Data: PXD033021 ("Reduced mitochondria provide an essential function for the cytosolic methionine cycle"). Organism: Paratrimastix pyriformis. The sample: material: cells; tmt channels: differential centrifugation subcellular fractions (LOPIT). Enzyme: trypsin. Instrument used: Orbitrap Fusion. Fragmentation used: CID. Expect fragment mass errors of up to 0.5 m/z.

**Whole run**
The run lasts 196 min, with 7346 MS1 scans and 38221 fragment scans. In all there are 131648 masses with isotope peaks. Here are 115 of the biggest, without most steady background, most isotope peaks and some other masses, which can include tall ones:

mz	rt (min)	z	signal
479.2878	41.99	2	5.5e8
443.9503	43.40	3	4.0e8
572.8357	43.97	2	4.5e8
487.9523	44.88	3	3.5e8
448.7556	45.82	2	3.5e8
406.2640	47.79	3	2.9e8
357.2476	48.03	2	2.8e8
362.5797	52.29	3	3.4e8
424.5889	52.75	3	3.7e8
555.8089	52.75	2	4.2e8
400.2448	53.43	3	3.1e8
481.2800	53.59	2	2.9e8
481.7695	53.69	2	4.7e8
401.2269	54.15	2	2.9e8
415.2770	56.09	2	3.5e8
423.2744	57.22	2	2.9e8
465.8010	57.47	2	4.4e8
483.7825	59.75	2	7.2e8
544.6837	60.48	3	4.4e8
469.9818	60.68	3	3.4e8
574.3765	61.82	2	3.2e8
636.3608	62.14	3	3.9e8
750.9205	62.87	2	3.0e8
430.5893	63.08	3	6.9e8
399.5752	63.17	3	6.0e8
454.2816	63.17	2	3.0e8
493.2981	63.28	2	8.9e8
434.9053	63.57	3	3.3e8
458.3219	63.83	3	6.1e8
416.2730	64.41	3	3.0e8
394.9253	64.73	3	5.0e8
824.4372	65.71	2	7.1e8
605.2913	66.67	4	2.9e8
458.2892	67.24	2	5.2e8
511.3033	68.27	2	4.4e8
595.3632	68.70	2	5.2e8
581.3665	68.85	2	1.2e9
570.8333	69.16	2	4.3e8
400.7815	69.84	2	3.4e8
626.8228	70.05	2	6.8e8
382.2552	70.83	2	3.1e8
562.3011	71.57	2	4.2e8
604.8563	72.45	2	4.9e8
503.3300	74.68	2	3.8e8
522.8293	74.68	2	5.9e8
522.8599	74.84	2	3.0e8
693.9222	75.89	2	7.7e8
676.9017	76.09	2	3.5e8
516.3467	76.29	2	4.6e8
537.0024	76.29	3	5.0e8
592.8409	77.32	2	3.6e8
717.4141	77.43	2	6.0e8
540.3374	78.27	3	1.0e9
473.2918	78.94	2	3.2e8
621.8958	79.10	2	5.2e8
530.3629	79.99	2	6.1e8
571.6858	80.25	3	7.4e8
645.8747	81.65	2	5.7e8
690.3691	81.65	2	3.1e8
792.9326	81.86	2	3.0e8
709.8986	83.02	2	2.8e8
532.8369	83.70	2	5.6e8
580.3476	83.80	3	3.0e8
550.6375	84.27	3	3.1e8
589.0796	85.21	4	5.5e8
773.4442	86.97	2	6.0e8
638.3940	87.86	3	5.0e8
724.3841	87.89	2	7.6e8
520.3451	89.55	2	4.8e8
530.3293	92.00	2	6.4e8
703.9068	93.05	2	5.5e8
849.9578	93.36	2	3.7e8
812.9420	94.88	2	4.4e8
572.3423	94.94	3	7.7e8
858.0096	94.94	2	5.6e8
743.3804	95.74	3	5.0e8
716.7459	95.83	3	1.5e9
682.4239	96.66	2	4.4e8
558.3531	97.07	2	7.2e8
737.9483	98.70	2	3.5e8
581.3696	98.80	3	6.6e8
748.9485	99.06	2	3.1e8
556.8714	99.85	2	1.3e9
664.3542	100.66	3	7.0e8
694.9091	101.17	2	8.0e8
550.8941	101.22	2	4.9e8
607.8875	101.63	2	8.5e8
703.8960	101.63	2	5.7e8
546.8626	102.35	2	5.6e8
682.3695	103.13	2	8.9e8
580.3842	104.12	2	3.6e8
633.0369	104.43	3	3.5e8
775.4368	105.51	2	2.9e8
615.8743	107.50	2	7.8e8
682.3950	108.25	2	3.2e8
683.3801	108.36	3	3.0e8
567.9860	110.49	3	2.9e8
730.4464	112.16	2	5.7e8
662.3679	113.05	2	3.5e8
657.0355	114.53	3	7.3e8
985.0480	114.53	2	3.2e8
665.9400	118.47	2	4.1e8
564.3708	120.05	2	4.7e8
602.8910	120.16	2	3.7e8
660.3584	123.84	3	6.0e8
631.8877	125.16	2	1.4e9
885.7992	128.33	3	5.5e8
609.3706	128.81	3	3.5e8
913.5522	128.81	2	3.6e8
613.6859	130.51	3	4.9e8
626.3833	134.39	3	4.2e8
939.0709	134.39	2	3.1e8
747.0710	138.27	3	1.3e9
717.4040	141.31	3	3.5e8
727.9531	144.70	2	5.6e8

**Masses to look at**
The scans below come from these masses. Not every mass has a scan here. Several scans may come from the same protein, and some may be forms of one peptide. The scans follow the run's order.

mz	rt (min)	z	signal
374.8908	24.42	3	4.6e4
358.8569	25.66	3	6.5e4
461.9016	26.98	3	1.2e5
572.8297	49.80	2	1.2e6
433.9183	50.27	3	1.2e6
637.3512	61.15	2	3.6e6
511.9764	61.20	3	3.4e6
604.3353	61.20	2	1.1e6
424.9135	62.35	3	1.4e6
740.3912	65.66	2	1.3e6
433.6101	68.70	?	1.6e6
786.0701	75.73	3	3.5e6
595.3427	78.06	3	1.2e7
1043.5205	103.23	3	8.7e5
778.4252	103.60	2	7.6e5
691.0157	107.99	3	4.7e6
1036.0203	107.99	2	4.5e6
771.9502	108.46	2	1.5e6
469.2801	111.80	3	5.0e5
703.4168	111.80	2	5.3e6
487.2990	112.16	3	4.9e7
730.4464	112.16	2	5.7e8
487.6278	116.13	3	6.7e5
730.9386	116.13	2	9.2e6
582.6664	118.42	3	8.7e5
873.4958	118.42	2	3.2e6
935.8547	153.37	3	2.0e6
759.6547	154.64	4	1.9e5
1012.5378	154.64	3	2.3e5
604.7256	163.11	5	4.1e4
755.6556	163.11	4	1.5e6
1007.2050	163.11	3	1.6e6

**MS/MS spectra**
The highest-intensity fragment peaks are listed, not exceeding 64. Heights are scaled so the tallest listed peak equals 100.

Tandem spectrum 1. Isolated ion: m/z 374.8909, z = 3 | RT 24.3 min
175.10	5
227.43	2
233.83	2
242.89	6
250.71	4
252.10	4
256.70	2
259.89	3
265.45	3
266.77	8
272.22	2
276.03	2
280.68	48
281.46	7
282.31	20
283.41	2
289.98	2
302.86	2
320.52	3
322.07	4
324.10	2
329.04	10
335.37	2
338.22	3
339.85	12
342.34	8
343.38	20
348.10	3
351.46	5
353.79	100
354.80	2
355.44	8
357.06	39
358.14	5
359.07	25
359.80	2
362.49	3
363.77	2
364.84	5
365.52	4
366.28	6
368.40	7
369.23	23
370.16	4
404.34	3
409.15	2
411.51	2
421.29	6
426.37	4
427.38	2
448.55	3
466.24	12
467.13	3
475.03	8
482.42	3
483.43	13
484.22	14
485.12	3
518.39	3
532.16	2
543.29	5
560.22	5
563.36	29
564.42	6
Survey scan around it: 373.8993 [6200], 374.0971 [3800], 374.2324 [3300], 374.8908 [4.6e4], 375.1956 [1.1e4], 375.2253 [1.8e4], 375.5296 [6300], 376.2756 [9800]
First choice: [TMT6plex]-SRSPPPPR [0.65]
Fragment annotation:
b3^2+ 280.68
y5 563.36
y3 369.23
y5^2+ 282.31
y4 466.24
b4^2+ 329.04
y5 isotope 564.42
y1 175.10
y3 isotope 370.16
y4 isotope 467.13
y2 272.22

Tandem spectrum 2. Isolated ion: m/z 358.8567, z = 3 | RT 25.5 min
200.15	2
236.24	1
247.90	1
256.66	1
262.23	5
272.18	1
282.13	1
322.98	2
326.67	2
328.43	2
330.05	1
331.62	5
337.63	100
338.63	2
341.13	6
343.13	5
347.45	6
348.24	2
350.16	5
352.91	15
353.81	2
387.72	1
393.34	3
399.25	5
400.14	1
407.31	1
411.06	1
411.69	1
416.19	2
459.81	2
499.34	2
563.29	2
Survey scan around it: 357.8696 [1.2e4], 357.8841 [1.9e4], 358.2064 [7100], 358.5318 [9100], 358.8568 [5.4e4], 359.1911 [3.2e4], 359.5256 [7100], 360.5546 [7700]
First choice: [TMT6plex]-EGM[Oxidation]LHSR [0.95]
Fragment annotation:
prec-H2O^3+ 352.91
y2 262.23
y3 399.25
b3 563.29
b2 416.19
y3 isotope 400.14

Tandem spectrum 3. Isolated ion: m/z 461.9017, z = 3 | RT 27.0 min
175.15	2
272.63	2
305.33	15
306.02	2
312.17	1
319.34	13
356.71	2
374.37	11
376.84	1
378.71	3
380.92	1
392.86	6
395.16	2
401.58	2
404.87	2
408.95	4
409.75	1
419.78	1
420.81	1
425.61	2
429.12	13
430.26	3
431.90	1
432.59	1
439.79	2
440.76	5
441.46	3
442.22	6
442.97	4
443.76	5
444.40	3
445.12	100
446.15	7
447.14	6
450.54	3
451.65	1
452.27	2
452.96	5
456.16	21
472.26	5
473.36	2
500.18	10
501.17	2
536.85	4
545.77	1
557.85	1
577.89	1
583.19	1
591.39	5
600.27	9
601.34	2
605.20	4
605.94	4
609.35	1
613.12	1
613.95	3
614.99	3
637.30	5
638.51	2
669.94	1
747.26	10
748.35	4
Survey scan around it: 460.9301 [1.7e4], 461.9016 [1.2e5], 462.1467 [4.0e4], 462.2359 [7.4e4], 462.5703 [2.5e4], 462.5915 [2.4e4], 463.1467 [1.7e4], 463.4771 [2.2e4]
First choice: [TMT6plex]-AQAHFQC[Carbamidomethyl]HR [0.99]
Fragment annotation:
prec-H2O^3+ 456.16
b4^2+ or y7^3+ 319.34
b2 429.12
y5^2+ 374.37
b3 500.18
y5 747.26
y4 600.27
b5^2+ 392.86
b4 637.30
y5 isotope 748.35
b8^2+ 605.20
b7^2+ 536.85
b2 isotope 430.26
y1 175.15
b3 isotope 501.17
y4 isotope 601.34

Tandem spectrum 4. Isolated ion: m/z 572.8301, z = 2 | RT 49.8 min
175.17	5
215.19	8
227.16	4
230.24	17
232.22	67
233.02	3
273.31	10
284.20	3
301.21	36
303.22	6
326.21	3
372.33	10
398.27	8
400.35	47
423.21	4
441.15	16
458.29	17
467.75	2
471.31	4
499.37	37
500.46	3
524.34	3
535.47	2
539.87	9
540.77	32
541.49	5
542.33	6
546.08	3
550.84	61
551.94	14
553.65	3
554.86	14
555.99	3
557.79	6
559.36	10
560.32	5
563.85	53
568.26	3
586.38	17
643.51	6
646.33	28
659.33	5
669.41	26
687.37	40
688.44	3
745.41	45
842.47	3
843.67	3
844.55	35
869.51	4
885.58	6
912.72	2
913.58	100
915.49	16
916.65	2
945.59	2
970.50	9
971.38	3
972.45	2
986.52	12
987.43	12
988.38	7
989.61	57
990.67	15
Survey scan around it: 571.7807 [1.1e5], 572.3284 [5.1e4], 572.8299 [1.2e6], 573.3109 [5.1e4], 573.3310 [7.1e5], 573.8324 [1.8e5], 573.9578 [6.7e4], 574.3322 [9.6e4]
First choice: [TMT6plex]-AVVSTPEGR [0.99]
Fragment annotation:
b7 913.58
y2 232.22
prec-H2O^2+ 563.85
b2 400.35
y7 745.41
b5 687.37
b3 499.37
b1 301.21
y8 844.55
y6 646.33
b5-H2O 669.41
y4 458.29
b4 586.38
y4-NH3 441.15
a1 273.31
a2 372.33
y5 559.36
b8 970.50
y2-NH3 215.19
a7 885.58
y5-NH3 542.33
y1 175.17
a3 471.31
b8 isotope 971.38
b5 isotope 688.44
b3 isotope 500.46

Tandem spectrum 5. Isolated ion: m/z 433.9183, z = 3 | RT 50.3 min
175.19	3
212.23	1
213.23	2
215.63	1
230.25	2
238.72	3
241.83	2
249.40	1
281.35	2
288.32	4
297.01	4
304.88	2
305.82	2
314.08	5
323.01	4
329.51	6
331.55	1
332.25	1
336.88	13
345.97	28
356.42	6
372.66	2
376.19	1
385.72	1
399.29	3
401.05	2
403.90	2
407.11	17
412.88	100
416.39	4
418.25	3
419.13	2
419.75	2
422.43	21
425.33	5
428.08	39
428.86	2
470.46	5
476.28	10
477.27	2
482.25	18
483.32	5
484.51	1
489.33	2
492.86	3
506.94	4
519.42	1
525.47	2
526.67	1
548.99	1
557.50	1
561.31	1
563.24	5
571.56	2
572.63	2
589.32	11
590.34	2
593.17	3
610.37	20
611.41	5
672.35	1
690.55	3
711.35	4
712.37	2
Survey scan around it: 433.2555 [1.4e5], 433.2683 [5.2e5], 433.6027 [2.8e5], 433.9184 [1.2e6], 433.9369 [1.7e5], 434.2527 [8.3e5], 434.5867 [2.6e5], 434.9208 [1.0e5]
First choice: [TMT6plex]-VM[Oxidation]ITQGHIR [0.99]
Fragment annotation:
y7^2+ 412.88
prec-H2O^3+ 428.08
b4^2+ 345.97
y5 610.37
y4 482.25
b4-H2O^2+ 336.88
b3 589.32
b2 476.28
y5 isotope 611.41
y4 isotope 483.32
y3 425.33
b7^2+ 506.94
y6 711.35
y2 288.32
y1 175.19
b4 690.55
b3 isotope 590.34
y5^2+ 305.82
y4^2+ 241.83
y6 isotope 712.37

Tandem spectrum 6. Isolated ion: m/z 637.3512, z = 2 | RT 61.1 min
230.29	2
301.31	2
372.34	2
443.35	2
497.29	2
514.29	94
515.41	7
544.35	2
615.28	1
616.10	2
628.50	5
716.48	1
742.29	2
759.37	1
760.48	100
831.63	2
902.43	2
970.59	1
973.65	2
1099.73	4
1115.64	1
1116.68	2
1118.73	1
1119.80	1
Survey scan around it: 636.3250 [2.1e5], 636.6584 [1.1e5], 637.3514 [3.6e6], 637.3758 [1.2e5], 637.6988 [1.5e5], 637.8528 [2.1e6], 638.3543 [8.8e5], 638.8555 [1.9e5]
First choice: [TMT6plex]-AAATTDPLER [0.99]
Fragment annotation:
b6 760.48
y4 514.29
y4 isotope 515.41
b9 1099.73
y9 973.65
y4-NH3 497.29
b2 372.34
b1 301.31
b4 544.35
b3 443.35
b8 970.59

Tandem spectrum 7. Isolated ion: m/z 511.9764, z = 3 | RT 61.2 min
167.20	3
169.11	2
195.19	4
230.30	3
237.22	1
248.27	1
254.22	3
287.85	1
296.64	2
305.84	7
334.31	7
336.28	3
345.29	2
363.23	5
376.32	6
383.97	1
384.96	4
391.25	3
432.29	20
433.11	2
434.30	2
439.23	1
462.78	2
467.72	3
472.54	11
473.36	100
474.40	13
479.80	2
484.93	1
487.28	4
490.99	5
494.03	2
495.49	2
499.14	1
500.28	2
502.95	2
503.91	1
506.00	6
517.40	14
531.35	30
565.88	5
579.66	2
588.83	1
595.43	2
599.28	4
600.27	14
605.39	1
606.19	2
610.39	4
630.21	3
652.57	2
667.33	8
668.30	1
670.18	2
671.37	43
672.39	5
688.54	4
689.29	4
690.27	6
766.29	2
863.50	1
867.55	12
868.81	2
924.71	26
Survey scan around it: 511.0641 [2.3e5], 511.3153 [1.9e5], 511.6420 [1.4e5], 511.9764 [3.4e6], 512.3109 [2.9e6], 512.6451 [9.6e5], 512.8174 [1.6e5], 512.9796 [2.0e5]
First choice: [TMT6plex]-DAALAPVGHPK[TMT6plex] [0.99]
Fragment annotation:
y2 473.36
b5 671.37
b9^2+ 531.35
b8 924.71
y6^2+ 432.29
b4 600.27
y2 isotope 474.40
b7 867.55
y4 667.33
y4^2+ 334.31
y1 376.32
b5 isotope 672.39
y3 610.39
b3 487.28
b5^2+ 336.28
y7^2+ 467.72
y10^2+ 595.43
b7^2+ 434.30
y6 863.50
y4 isotope 668.30

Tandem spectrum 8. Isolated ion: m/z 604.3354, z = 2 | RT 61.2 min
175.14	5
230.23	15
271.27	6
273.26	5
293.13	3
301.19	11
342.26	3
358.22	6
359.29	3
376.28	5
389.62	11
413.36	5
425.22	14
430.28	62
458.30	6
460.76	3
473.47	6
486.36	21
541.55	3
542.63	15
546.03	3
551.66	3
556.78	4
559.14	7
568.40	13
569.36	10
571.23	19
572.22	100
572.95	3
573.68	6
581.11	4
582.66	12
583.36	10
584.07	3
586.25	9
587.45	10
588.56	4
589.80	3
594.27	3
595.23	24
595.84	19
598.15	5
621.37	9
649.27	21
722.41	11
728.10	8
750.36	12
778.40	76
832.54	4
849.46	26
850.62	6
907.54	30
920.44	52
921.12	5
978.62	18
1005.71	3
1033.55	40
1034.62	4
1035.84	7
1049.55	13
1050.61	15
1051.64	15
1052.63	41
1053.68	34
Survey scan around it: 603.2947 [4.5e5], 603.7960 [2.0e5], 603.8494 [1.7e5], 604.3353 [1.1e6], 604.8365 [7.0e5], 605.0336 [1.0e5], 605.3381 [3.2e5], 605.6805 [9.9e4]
First choice: [TMT6plex]-AGQYEAALR [0.99]
Fragment annotation:
b5 778.40
y4 430.28
b7 920.44
b8 1033.55
y8 907.54
b6 849.46
prec-H2O^2+ 595.23
b4 649.27
b3 486.36
a5 750.36
b1 301.19
y6 722.41
a4 621.37
b6 isotope 850.62
a3 458.30
b2 358.22
y1 175.14
a1 273.26
b8 isotope 1034.62
y3-NH3 342.26
y3 359.29

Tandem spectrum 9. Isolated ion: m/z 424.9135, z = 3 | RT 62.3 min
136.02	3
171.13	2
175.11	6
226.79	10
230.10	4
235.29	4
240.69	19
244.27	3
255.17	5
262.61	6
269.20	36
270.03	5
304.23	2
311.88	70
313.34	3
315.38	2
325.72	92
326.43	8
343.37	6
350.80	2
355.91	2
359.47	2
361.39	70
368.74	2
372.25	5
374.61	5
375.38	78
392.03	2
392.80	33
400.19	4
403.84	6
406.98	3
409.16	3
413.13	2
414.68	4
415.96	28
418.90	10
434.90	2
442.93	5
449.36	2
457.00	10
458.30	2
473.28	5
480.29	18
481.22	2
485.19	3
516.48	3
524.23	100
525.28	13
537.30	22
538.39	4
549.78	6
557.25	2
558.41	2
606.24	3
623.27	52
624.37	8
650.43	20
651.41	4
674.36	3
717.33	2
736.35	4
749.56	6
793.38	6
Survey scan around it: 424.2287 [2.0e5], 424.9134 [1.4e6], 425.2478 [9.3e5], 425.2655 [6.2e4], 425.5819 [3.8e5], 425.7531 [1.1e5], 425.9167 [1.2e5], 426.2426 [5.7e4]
First choice: [TMT6plex]-IHGLVYGER [0.99]
Fragment annotation:
y4 524.23
b4^2+ 325.72
b5^2+ 375.38
y5^2+ 311.88
y5 623.27
b3^2+ 269.20
b3 537.30
b4 650.43
b2^2+ 240.69
b2 480.29
y4 isotope 525.28
b6^2+ 457.00
prec-H2O^3+ 418.90
y5 isotope 624.37
b5 749.56
b8^2+ 549.78
b1 343.37
y4^2+ 262.61
y1 175.11
y7 793.38
y6 736.35
b3 isotope 538.39
b4 isotope 651.41
imm Y 136.02
y2 304.23
y6^2+ 368.74
b2 isotope 481.22

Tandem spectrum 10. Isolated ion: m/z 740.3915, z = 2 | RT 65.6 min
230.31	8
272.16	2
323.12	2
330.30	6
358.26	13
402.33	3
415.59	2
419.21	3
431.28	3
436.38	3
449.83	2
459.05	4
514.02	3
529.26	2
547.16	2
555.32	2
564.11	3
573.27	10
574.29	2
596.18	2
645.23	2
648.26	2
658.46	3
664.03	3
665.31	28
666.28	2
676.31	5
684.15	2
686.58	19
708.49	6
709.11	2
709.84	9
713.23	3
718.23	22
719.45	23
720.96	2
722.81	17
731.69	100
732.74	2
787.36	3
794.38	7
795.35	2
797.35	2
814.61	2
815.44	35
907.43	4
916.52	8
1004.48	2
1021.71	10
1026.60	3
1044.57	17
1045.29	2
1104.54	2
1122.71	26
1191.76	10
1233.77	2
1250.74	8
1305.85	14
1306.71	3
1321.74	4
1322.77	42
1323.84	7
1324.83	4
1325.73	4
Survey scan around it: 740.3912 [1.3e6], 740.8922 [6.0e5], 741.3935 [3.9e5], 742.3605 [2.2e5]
First choice: [TMT6plex]-QTNLETQFNR [0.99]
Fragment annotation:
prec-H2O^2+ 731.69
b5 815.44
y5 665.31
y9 1122.71
b4 686.58
b7 1044.57
b9 1305.85
b1 358.26
b8 1191.76
y8 1021.71
b3 573.27
b6 916.52
y6 794.38
a1 330.30
y7 907.43
y3-NH3 419.21
y3 436.38
b9 isotope 1306.71
b7-H2O 1026.60
a2 431.28
a4 658.46
y5 isotope 666.28
y8-NH3 1004.48
y9-H2O 1104.54
b3 isotope 574.29
y6 isotope 795.35
b3-H2O 555.32

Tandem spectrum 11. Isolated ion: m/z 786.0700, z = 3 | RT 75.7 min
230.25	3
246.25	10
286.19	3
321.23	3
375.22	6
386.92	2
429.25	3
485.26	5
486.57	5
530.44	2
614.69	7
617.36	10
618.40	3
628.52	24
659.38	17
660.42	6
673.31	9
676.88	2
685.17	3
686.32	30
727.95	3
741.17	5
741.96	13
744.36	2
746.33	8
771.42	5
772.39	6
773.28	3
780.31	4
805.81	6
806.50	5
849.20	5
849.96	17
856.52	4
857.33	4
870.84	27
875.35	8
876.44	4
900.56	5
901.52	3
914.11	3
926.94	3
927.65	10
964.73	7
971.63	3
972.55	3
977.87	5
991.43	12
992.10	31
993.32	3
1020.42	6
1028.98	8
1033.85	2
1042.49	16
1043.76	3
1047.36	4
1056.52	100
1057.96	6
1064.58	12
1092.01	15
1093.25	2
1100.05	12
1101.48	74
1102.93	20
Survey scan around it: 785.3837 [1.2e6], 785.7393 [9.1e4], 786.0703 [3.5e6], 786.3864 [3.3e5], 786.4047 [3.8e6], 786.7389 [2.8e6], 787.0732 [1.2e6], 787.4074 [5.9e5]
First choice: [TMT6plex]-AQTELQAAGRPEEELEEAR [0.99]
Fragment annotation:
b17^2+ 1056.52
y9 1101.48
y18^3+ 686.32
b14^2+ 870.84
b10^2+ 628.52
b4 659.38
b8 1042.49
b18^2+ 1092.01
b16^2+ 991.43
y5 617.36
y2 246.25
y18^2+ 1028.98
y7 875.35
y6 746.33
b5 772.39
y3 375.22
b4 isotope 660.42
b6 900.56
y7 isotope 876.44
b2 429.25
b15^2+ 926.94
y5 isotope 618.40
b5 isotope 773.28
b7 971.63
y16^2+ 914.11
b6 isotope 901.52
b3 530.44
b11^2+ 676.88

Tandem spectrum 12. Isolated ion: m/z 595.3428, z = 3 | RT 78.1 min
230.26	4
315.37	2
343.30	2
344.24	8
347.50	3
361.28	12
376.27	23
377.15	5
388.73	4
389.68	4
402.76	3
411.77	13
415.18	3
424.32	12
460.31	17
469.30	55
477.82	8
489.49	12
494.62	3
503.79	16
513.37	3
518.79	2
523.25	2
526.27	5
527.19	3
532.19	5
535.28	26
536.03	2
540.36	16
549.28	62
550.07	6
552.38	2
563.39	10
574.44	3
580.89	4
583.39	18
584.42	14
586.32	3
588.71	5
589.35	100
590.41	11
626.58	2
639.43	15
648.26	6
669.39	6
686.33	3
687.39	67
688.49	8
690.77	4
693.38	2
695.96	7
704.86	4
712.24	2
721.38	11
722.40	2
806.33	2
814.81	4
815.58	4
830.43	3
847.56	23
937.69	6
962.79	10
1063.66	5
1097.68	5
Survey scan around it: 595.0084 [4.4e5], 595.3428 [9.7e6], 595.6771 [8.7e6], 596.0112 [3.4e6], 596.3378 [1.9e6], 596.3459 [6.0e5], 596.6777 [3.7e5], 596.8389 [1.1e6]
First choice: [TMT6plex]-IIGAHTDC[Carbamidomethyl]PTLK[TMT6plex] [0.99]
Fragment annotation:
prec-H2O^3+ 589.35
y4 687.39
b8^2+ 549.28
b7^2+ 469.30
y1 376.27
y5 847.56
b7-H2O^2+ 460.31
b8-H2O^2+ 540.36
b10-H2O^2+ 639.43
b6^2+ 411.77
b5^2+ 361.28
y5^2+ 424.32
y2 489.49
b5 or y11^2+ 721.38
y4 isotope 688.49
y4-H2O 669.39
b7 937.69
b10^2+ 648.26
y1 isotope 377.15
y7 1063.66
b8 1097.68
b11^2+ 704.86
b3 513.37
b1 343.30

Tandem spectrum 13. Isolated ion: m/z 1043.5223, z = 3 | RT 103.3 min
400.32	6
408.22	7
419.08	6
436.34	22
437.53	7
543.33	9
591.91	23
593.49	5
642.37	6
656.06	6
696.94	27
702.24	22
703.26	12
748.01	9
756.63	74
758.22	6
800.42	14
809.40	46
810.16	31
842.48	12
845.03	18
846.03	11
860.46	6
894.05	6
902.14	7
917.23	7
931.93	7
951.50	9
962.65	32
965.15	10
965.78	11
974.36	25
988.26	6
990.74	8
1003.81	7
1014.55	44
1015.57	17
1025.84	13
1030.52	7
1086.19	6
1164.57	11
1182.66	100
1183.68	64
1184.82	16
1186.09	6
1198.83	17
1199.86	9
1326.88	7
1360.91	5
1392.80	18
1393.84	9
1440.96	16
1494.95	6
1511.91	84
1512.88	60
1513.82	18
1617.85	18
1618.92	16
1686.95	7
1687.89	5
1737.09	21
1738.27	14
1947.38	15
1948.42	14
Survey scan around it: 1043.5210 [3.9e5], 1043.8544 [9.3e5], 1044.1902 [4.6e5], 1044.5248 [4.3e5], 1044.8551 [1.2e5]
First choice: [TMT6plex]-QNAVAENLEQNAPQPIPAPTNPADDER [0.99]
Fragment annotation:
y11 1182.66
b12 1511.91
b12^2+ 756.63
y11 isotope 1183.68
b12 isotope 1512.88
y15^2+ 809.40
y9 1014.55
y13^2+ 696.94
b16^2+ 974.36
y11^2+ 591.91
y6 702.24
b14 1737.09
y15 1617.85
y16^2+ 845.03
y13 1392.80
b9 1198.83
y9 isotope 1015.57
y15 isotope 1618.92
b11 1440.96
b16 1947.38
b14 isotope 1738.27
b16 isotope 1948.42
y6 isotope 703.26
b6 842.48
y11-H2O 1164.57
b16-H2O^2+ 965.15
b9 isotope 1199.86
y13 isotope 1393.84
b3 or y10^2+ 543.33
y17^2+ 902.14
b10 1326.88
y19^2+ 1030.52
b12-NH3 1494.95
y3 419.08
b4 642.37

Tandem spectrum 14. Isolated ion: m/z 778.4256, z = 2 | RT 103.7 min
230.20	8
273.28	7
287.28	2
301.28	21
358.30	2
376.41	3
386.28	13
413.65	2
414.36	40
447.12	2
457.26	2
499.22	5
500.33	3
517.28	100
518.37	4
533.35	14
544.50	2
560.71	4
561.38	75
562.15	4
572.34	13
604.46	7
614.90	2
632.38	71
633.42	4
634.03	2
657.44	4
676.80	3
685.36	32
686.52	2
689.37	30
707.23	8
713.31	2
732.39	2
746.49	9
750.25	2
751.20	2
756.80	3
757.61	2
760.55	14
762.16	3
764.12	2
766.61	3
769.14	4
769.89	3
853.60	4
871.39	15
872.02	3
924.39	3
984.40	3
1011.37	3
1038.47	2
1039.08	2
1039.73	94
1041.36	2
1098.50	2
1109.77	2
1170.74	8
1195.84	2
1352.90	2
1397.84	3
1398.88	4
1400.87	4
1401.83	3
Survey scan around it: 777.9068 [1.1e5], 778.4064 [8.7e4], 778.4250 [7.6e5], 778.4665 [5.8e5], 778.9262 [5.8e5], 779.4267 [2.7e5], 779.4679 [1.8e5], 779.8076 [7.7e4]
First choice: [TMT6plex]-GVWLPAADPTSGR [0.99]
Fragment annotation:
y5 517.28
b8 1039.73
y6 632.38
b4 685.36
y3-H2O 301.28
y9 871.39
b2 386.28
b3 572.34
y11 1170.74
y5-H2O 499.22
y5 isotope 518.37
a4 657.44
b6 853.60
y6 isotope 633.42
b7 924.39
y10 984.40
b1 287.28
a2 358.30
b4 isotope 686.52

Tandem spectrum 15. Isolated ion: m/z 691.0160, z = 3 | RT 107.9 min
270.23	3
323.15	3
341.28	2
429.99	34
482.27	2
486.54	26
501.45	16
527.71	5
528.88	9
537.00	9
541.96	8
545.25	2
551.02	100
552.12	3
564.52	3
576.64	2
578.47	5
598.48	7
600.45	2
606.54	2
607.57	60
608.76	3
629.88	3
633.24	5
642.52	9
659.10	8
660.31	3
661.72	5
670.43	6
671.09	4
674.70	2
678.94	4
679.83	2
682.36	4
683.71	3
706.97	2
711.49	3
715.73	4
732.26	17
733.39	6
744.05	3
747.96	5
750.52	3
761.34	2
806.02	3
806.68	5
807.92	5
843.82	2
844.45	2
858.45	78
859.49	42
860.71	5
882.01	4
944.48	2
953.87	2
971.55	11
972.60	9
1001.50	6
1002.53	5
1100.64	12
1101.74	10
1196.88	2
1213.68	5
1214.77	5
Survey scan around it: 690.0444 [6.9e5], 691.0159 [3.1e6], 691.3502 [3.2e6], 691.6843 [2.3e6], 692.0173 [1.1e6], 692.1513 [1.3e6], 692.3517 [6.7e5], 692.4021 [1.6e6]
First choice: [TMT6plex]-C[Carbamidomethyl]DLNPDGVLPTDQELR [0.99]
Fragment annotation:
b8^2+ 551.02
y7 858.45
b9^2+ 607.57
y7 isotope 859.49
y7^2+ 429.99
y8^2+ 486.54
b4 732.26
b7^2+ 501.45
b8 1100.64
y8 971.55
b8 isotope 1101.74
b7 1001.50
b4 isotope 733.39
y12^2+ 670.43
b9 1213.68
y2-H2O 270.23
y10^2+ 564.52
y6 761.34
y4 545.25
b6 944.48

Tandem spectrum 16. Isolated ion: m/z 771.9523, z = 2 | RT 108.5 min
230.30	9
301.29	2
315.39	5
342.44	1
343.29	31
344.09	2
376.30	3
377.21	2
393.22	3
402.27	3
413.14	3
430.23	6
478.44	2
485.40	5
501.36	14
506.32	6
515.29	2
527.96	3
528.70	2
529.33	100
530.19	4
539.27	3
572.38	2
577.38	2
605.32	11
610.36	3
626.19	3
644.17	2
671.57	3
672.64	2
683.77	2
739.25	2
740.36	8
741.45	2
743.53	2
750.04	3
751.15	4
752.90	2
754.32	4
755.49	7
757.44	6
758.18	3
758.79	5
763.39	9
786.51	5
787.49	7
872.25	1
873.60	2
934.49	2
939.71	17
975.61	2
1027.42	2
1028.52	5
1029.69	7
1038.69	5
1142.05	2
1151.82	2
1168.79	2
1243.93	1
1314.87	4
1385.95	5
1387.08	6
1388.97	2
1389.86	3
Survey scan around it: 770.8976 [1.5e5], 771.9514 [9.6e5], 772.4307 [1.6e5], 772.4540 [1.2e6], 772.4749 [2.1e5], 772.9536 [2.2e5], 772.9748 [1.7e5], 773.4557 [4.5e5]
First choice: [TMT6plex]-ATIGVDFAYK[TMT6plex] [0.90]
Fragment annotation:
y4-NH3 740.36
y4 757.44
y7 1028.52
b6 786.51
y3 610.36
y1 376.30
b5 671.57
b2 402.27
y2 539.27
y4-NH3 isotope 741.45

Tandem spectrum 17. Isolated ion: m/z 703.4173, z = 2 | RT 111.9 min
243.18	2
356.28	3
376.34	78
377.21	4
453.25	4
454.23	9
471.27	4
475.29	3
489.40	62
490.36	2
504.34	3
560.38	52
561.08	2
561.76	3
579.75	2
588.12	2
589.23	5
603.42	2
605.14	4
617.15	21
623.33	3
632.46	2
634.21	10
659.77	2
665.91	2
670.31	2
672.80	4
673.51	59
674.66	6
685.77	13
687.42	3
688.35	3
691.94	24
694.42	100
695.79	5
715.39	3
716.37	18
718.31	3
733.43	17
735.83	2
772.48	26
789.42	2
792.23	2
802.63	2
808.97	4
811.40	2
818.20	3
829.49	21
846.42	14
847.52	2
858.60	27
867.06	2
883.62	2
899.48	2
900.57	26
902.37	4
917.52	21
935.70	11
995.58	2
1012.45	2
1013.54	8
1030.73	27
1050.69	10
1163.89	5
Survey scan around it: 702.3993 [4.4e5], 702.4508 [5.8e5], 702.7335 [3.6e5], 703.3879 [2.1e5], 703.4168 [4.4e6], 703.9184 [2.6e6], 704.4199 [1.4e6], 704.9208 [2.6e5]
First choice: QNLDYVLALK[TMT6plex] [0.99]
Fragment annotation:
prec-H2O^2+ 694.42
y1 376.34
y2 489.40
y4 673.51
y3 560.38
b9 1030.73
y5 772.48
b8-NH3 900.57
b8 917.52
b7-NH3 829.49
b6-NH3 716.37
b6 733.43
b7 846.42
y6 935.70
b5 634.21
y7 1050.69
b4-NH3 454.23
b9-NH3 1013.54
y4 isotope 674.66
y8 1163.89
b4 471.27
y1 isotope 377.21
b4-H2O 453.25
b6-H2O 715.39
b3 356.28
b8-H2O 899.48
b7 isotope 847.52
y2 isotope 490.36
b2 243.18

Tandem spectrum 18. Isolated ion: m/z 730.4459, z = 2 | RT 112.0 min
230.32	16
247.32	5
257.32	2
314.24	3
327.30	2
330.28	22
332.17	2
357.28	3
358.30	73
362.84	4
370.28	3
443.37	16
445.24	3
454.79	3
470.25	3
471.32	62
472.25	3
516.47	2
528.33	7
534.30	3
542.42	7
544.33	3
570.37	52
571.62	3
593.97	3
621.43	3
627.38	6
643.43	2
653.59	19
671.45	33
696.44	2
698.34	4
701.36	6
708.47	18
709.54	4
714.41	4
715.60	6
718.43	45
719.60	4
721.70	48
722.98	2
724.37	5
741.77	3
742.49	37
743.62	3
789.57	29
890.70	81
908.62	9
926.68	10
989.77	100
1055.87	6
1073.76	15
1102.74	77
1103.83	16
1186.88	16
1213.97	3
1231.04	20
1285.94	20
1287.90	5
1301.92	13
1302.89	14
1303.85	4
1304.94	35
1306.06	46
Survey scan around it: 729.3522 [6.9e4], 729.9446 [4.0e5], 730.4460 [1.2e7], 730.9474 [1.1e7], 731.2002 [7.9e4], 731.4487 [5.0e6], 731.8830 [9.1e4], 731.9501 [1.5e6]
First choice: [TMT6plex]-QIVTAPSFLVR [0.99]
Fragment annotation:
y9 989.77
y8 890.70
y10 1102.74
b1 358.30
b2 471.32
b3 570.37
prec-H2O^2+ 721.70
y6 718.43
b5 742.49
b4 671.45
y7 789.57
a1 330.28
b10 1285.94
b4-H2O 653.59
a2 443.37
b9 1186.88
y10 isotope 1103.83
b8 1073.76
b7 926.68
b7-H2O 908.62
a3 542.42
b8-H2O 1055.87
y6 isotope 719.60
b2 isotope 472.25
y4 534.30
y5 621.43
y3-NH3 370.28
b5 isotope 743.62
a4 643.43
y4-H2O 516.47
y2-NH3 257.32

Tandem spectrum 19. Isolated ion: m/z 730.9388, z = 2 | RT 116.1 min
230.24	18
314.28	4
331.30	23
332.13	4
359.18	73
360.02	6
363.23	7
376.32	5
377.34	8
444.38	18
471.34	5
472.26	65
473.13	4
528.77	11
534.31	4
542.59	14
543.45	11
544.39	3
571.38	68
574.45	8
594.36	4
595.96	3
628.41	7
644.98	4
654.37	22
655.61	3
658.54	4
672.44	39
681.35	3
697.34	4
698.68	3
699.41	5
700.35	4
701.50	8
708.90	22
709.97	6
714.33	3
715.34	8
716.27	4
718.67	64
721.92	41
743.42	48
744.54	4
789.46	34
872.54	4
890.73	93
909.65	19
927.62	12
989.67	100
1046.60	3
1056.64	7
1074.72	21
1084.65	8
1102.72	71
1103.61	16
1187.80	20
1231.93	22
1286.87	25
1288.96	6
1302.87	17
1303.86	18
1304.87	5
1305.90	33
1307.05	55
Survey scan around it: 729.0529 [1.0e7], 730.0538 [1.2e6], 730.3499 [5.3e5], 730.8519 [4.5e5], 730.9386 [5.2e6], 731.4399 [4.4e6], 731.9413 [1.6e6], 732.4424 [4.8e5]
Relative to scan 18, the neutral mass is about 0.99 Da heavier. The peaks in common include that scan's y4, y6, y7, y8, y9 and y10.
First choice: [TMT6plex]-Q[Deamidated]IVTAPSFLVR [0.99]
Fragment annotation:
y9 989.67
y8 890.73
b1 359.18
y10 1102.72
b3 571.38
b2 472.26
y6 718.67
b5 743.42
prec-H2O^2+ 721.92
b4 672.44
y7 789.46
b10 1286.87
a1 331.30
b4-H2O 654.37
b8 1074.72
b9 1187.80
b7-H2O 909.65
a2 444.38
y10 isotope 1103.61
b7 927.62
y10-H2O 1084.65
y6-NH3 701.50
b8-H2O 1056.64
b2 isotope 473.13
b5 isotope 744.54
y4 534.31
y8-H2O 872.54
a8 1046.60

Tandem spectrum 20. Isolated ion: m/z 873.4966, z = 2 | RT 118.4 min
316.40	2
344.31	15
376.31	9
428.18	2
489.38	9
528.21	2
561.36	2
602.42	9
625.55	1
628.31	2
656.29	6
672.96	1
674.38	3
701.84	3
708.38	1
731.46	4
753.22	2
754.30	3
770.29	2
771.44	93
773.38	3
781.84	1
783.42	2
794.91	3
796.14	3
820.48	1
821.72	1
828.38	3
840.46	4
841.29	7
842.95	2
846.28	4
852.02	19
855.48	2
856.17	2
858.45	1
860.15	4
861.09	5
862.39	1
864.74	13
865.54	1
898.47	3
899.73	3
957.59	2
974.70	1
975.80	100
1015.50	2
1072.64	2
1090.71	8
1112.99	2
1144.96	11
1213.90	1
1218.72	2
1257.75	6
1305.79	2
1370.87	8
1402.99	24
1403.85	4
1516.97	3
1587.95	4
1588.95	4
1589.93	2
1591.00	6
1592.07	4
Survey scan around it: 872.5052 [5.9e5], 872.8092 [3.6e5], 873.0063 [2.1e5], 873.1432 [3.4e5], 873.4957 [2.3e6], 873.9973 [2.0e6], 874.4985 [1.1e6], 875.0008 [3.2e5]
First choice: [TMT6plex]-NPSQDPFEILK[TMT6plex] [0.99]
Fragment annotation:
y6 975.80
b5 771.44
y10 1402.99
b1 344.31
prec-H2O^2+ 864.74
y1 376.31
y3 602.42
y2 489.38
b10 1370.87
y7 1090.71
b4 656.29
b9 1257.75
a6 840.46
y10 isotope 1403.85
y4 731.46
b5-NH3 754.30
a1 316.40
y9 1305.79

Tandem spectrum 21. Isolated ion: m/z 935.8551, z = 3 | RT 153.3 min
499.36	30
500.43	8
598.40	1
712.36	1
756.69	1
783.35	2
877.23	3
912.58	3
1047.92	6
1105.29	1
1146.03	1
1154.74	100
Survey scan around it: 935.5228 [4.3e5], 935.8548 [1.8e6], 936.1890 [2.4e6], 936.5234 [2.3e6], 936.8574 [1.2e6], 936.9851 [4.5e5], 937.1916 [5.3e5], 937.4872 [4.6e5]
First choice: [TMT6plex]-YSTGLVNSFVLTQLAAQANVPVQR [0.60]
Fragment annotation:
y4 499.36
y4 isotope 500.43
b18^2+ 1047.92
b14^2+ 877.23
y5 598.40
y6 712.36

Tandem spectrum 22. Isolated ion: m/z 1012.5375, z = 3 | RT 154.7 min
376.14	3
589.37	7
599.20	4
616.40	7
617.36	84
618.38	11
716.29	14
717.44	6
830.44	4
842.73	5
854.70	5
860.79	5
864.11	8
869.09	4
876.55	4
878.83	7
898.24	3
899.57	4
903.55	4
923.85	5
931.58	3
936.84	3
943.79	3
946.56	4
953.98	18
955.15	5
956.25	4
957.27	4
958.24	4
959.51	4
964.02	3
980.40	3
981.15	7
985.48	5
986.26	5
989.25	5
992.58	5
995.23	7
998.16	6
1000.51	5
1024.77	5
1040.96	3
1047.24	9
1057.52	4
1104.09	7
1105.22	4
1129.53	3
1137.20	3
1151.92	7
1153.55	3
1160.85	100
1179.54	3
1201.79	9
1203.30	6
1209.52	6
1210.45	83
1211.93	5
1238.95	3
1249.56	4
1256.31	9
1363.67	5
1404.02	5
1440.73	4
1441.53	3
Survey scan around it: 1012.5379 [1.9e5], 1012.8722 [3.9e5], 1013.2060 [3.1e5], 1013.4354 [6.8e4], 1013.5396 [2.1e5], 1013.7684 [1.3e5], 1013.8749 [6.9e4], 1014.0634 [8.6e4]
First choice: [TMT6plex]-M[Oxidation]LVQAGFQELEESQAWNLVPSGK[TMT6plex] [0.90]
Fragment annotation:
b18^2+ 1160.85
y4 617.36
b19^2+ 1210.45
b15^2+ 953.98
y5 716.29
y4 isotope 618.38
b16^2+ 1047.24
b17^2+ 1104.09
b3 589.37
b7 992.58

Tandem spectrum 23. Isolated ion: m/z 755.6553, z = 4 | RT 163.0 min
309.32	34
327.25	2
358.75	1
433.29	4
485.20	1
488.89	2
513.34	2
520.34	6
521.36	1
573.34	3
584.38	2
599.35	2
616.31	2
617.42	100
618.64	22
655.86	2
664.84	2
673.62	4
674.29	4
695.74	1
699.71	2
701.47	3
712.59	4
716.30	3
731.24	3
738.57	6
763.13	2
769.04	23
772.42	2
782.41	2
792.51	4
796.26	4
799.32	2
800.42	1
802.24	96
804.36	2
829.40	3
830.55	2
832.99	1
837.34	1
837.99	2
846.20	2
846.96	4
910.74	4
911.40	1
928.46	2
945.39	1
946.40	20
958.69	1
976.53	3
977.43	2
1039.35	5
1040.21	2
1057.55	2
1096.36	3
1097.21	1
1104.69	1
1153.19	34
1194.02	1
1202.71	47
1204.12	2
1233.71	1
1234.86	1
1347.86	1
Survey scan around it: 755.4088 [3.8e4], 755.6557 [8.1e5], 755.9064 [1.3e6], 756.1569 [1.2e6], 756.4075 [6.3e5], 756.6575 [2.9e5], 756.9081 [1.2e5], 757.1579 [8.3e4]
Compared with scan 22, the neutral mass is about 16.00 Da lighter. The peaks in common include that scan's y4 and y5. Moved by the same mass, divided by the ion's charge: scan 22's b3 to 573.34, b7 to 976.53, b15^2+ to 946.40.
First choice: [TMT6plex]-MLVQAGFQELEESQAWNLVPSGK[TMT6plex] [0.99]
Fragment annotation:
y4 617.42
y4^2+ 309.32
b18^3+ 769.04
b15^2+ 946.40
y3 520.34
b11^2+ 738.57
y2 433.29
b4 701.47
b7 976.53
y5 716.30
b3 573.34
y4-H2O 599.35
b5 772.42
b7 isotope 977.43
y3 isotope 521.36

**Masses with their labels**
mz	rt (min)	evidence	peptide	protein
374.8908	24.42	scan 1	[TMT6plex]-SRSPPPPR (uncertain)	Cap-specific mRNA (nucleoside-2'-O-)-methyltransferase 1 (A0ABQ8UWT4), if the peptide is right
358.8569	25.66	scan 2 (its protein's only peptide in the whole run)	[TMT6plex]-EGM[Oxidation]LHSR	Dolichyl-phosphate beta-glucosyltransferase (A0ABQ8UEY8) (rests on one peptide)
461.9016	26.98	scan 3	[TMT6plex]-AQAHFQC[Carbamidomethyl]HR	Rho GTPase activation protein (A0ABQ8UBS4)
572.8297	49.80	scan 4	[TMT6plex]-AVVSTPEGR	aspartyl aminopeptidase (A0ABQ8UV87)
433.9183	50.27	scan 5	[TMT6plex]-VM[Oxidation]ITQGHIR	40S ribosomal protein S9-2 (A0ABQ8UIJ8)
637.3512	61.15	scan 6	[TMT6plex]-AAATTDPLER	Oxysterol-binding protein 9 (A0ABQ8USB9)
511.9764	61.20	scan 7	[TMT6plex]-DAALAPVGHPK[TMT6plex]	Cap-specific mRNA (nucleoside-2'-O-)-methyltransferase 1 (A0ABQ8UWT4)
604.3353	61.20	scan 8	[TMT6plex]-AGQYEAALR	F-box domain-containing protein (A0ABQ8UQY8)
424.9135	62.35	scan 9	[TMT6plex]-IHGLVYGER	Oxysterol-binding protein 9 (A0ABQ8USB9)
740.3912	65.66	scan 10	[TMT6plex]-QTNLETQFNR	F-box domain-containing protein (A0ABQ8UQY8)
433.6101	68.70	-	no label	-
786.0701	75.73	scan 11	[TMT6plex]-AQTELQAAGRPEEELEEAR	Cap-specific mRNA (nucleoside-2'-O-)-methyltransferase 1 (A0ABQ8UWT4)
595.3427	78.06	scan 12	[TMT6plex]-IIGAHTDC[Carbamidomethyl]PTLK[TMT6plex]	aspartyl aminopeptidase (A0ABQ8UV87)
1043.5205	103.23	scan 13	[TMT6plex]-QNAVAENLEQNAPQPIPAPTNPADDER	Oxysterol-binding protein 9 (A0ABQ8USB9)
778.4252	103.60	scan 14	[TMT6plex]-GVWLPAADPTSGR	Rho GTPase activation protein (A0ABQ8UBS4)
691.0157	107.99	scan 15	[TMT6plex]-C[Carbamidomethyl]DLNPDGVLPTDQELR	Ras-related protein Rab-32 (A0ABQ8U575)
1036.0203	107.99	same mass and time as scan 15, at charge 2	[TMT6plex]-C[Carbamidomethyl]DLNPDGVLPTDQELR	Ras-related protein Rab-32 (A0ABQ8U575)
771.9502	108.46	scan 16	[TMT6plex]-ATIGVDFAYK[TMT6plex]	Ras-related protein Rab-32 (A0ABQ8U575)
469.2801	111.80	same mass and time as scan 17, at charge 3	QNLDYVLALK[TMT6plex]	40S ribosomal protein S9-2 (A0ABQ8UIJ8)
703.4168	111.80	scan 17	QNLDYVLALK[TMT6plex]	40S ribosomal protein S9-2 (A0ABQ8UIJ8)
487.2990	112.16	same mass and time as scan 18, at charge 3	[TMT6plex]-QIVTAPSFLVR	40S ribosomal protein S9-2 (A0ABQ8UIJ8)
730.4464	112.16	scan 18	[TMT6plex]-QIVTAPSFLVR	40S ribosomal protein S9-2 (A0ABQ8UIJ8)
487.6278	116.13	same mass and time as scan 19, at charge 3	[TMT6plex]-Q[Deamidated]IVTAPSFLVR	40S ribosomal protein S9-2 (A0ABQ8UIJ8)
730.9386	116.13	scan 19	[TMT6plex]-Q[Deamidated]IVTAPSFLVR	40S ribosomal protein S9-2 (A0ABQ8UIJ8)
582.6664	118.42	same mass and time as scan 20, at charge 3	[TMT6plex]-NPSQDPFEILK[TMT6plex]	Rho GTPase activation protein (A0ABQ8UBS4)
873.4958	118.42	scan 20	[TMT6plex]-NPSQDPFEILK[TMT6plex]	Rho GTPase activation protein (A0ABQ8UBS4)
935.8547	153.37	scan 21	[TMT6plex]-YSTGLVNSFVLTQLAAQANVPVQR (uncertain)	aspartyl aminopeptidase (A0ABQ8UV87), if the peptide is right
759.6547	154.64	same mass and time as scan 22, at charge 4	[TMT6plex]-M[Oxidation]LVQAGFQELEESQAWNLVPSGK[TMT6plex]	aspartyl aminopeptidase (A0ABQ8UV87)
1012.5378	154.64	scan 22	[TMT6plex]-M[Oxidation]LVQAGFQELEESQAWNLVPSGK[TMT6plex]	aspartyl aminopeptidase (A0ABQ8UV87)
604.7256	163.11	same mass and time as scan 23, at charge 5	[TMT6plex]-MLVQAGFQELEESQAWNLVPSGK[TMT6plex]	aspartyl aminopeptidase (A0ABQ8UV87)
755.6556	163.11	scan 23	[TMT6plex]-MLVQAGFQELEESQAWNLVPSGK[TMT6plex]	aspartyl aminopeptidase (A0ABQ8UV87)
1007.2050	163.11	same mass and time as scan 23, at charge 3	[TMT6plex]-MLVQAGFQELEESQAWNLVPSGK[TMT6plex]	aspartyl aminopeptidase (A0ABQ8UV87)

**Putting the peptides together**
- Scans 3, 14 and 20: 3 peptides of Rho GTPase activation protein (PAPYR_9731, A0ABQ8UBS4). These scans cover residues 91-103, 180-188 and 497-507 of its 561 residues.
- Scans 4, 12, 22 and 23: 3 peptides of aspartyl aminopeptidase (PAPYR_2883, A0ABQ8UV87). These scans cover residues 27-49, 75-86 and 125-133 of its 445 residues. Scan 21 may belong here too.
- Scans 5, 17, 18 and 19: 3 peptides of 40S ribosomal protein S9-2 (PAPYR_5108, A0ABQ8UIJ8). These scans cover residues 88-97, 124-132 and 136-146 of its 193 residues.
- Scans 6, 9 and 13: 3 peptides of Oxysterol-binding protein 9 (PAPYR_4376, A0ABQ8USB9). These scans cover residues 67-93, 167-176 and 283-291 of its 504 residues.
- Scans 7 and 11: 2 peptides of Cap-specific mRNA (nucleoside-2'-O-)-methyltransferase 1 (PAPYR_288, A0ABQ8UWT4). These scans cover residues 144-162 and 424-434 of its 627 residues. Scan 1 may belong here too.
- Scans 8 and 10: 2 peptides of F-box domain-containing protein (PAPYR_2177, A0ABQ8UQY8). These scans cover residues 1482-1490 and 2672-2681 of its 2979 residues.
- Scans 15 and 16: 2 peptides of Ras-related protein Rab-32 (PAPYR_10759, A0ABQ8U575). These scans cover residues 44-53 and 127-142 of its 298 residues.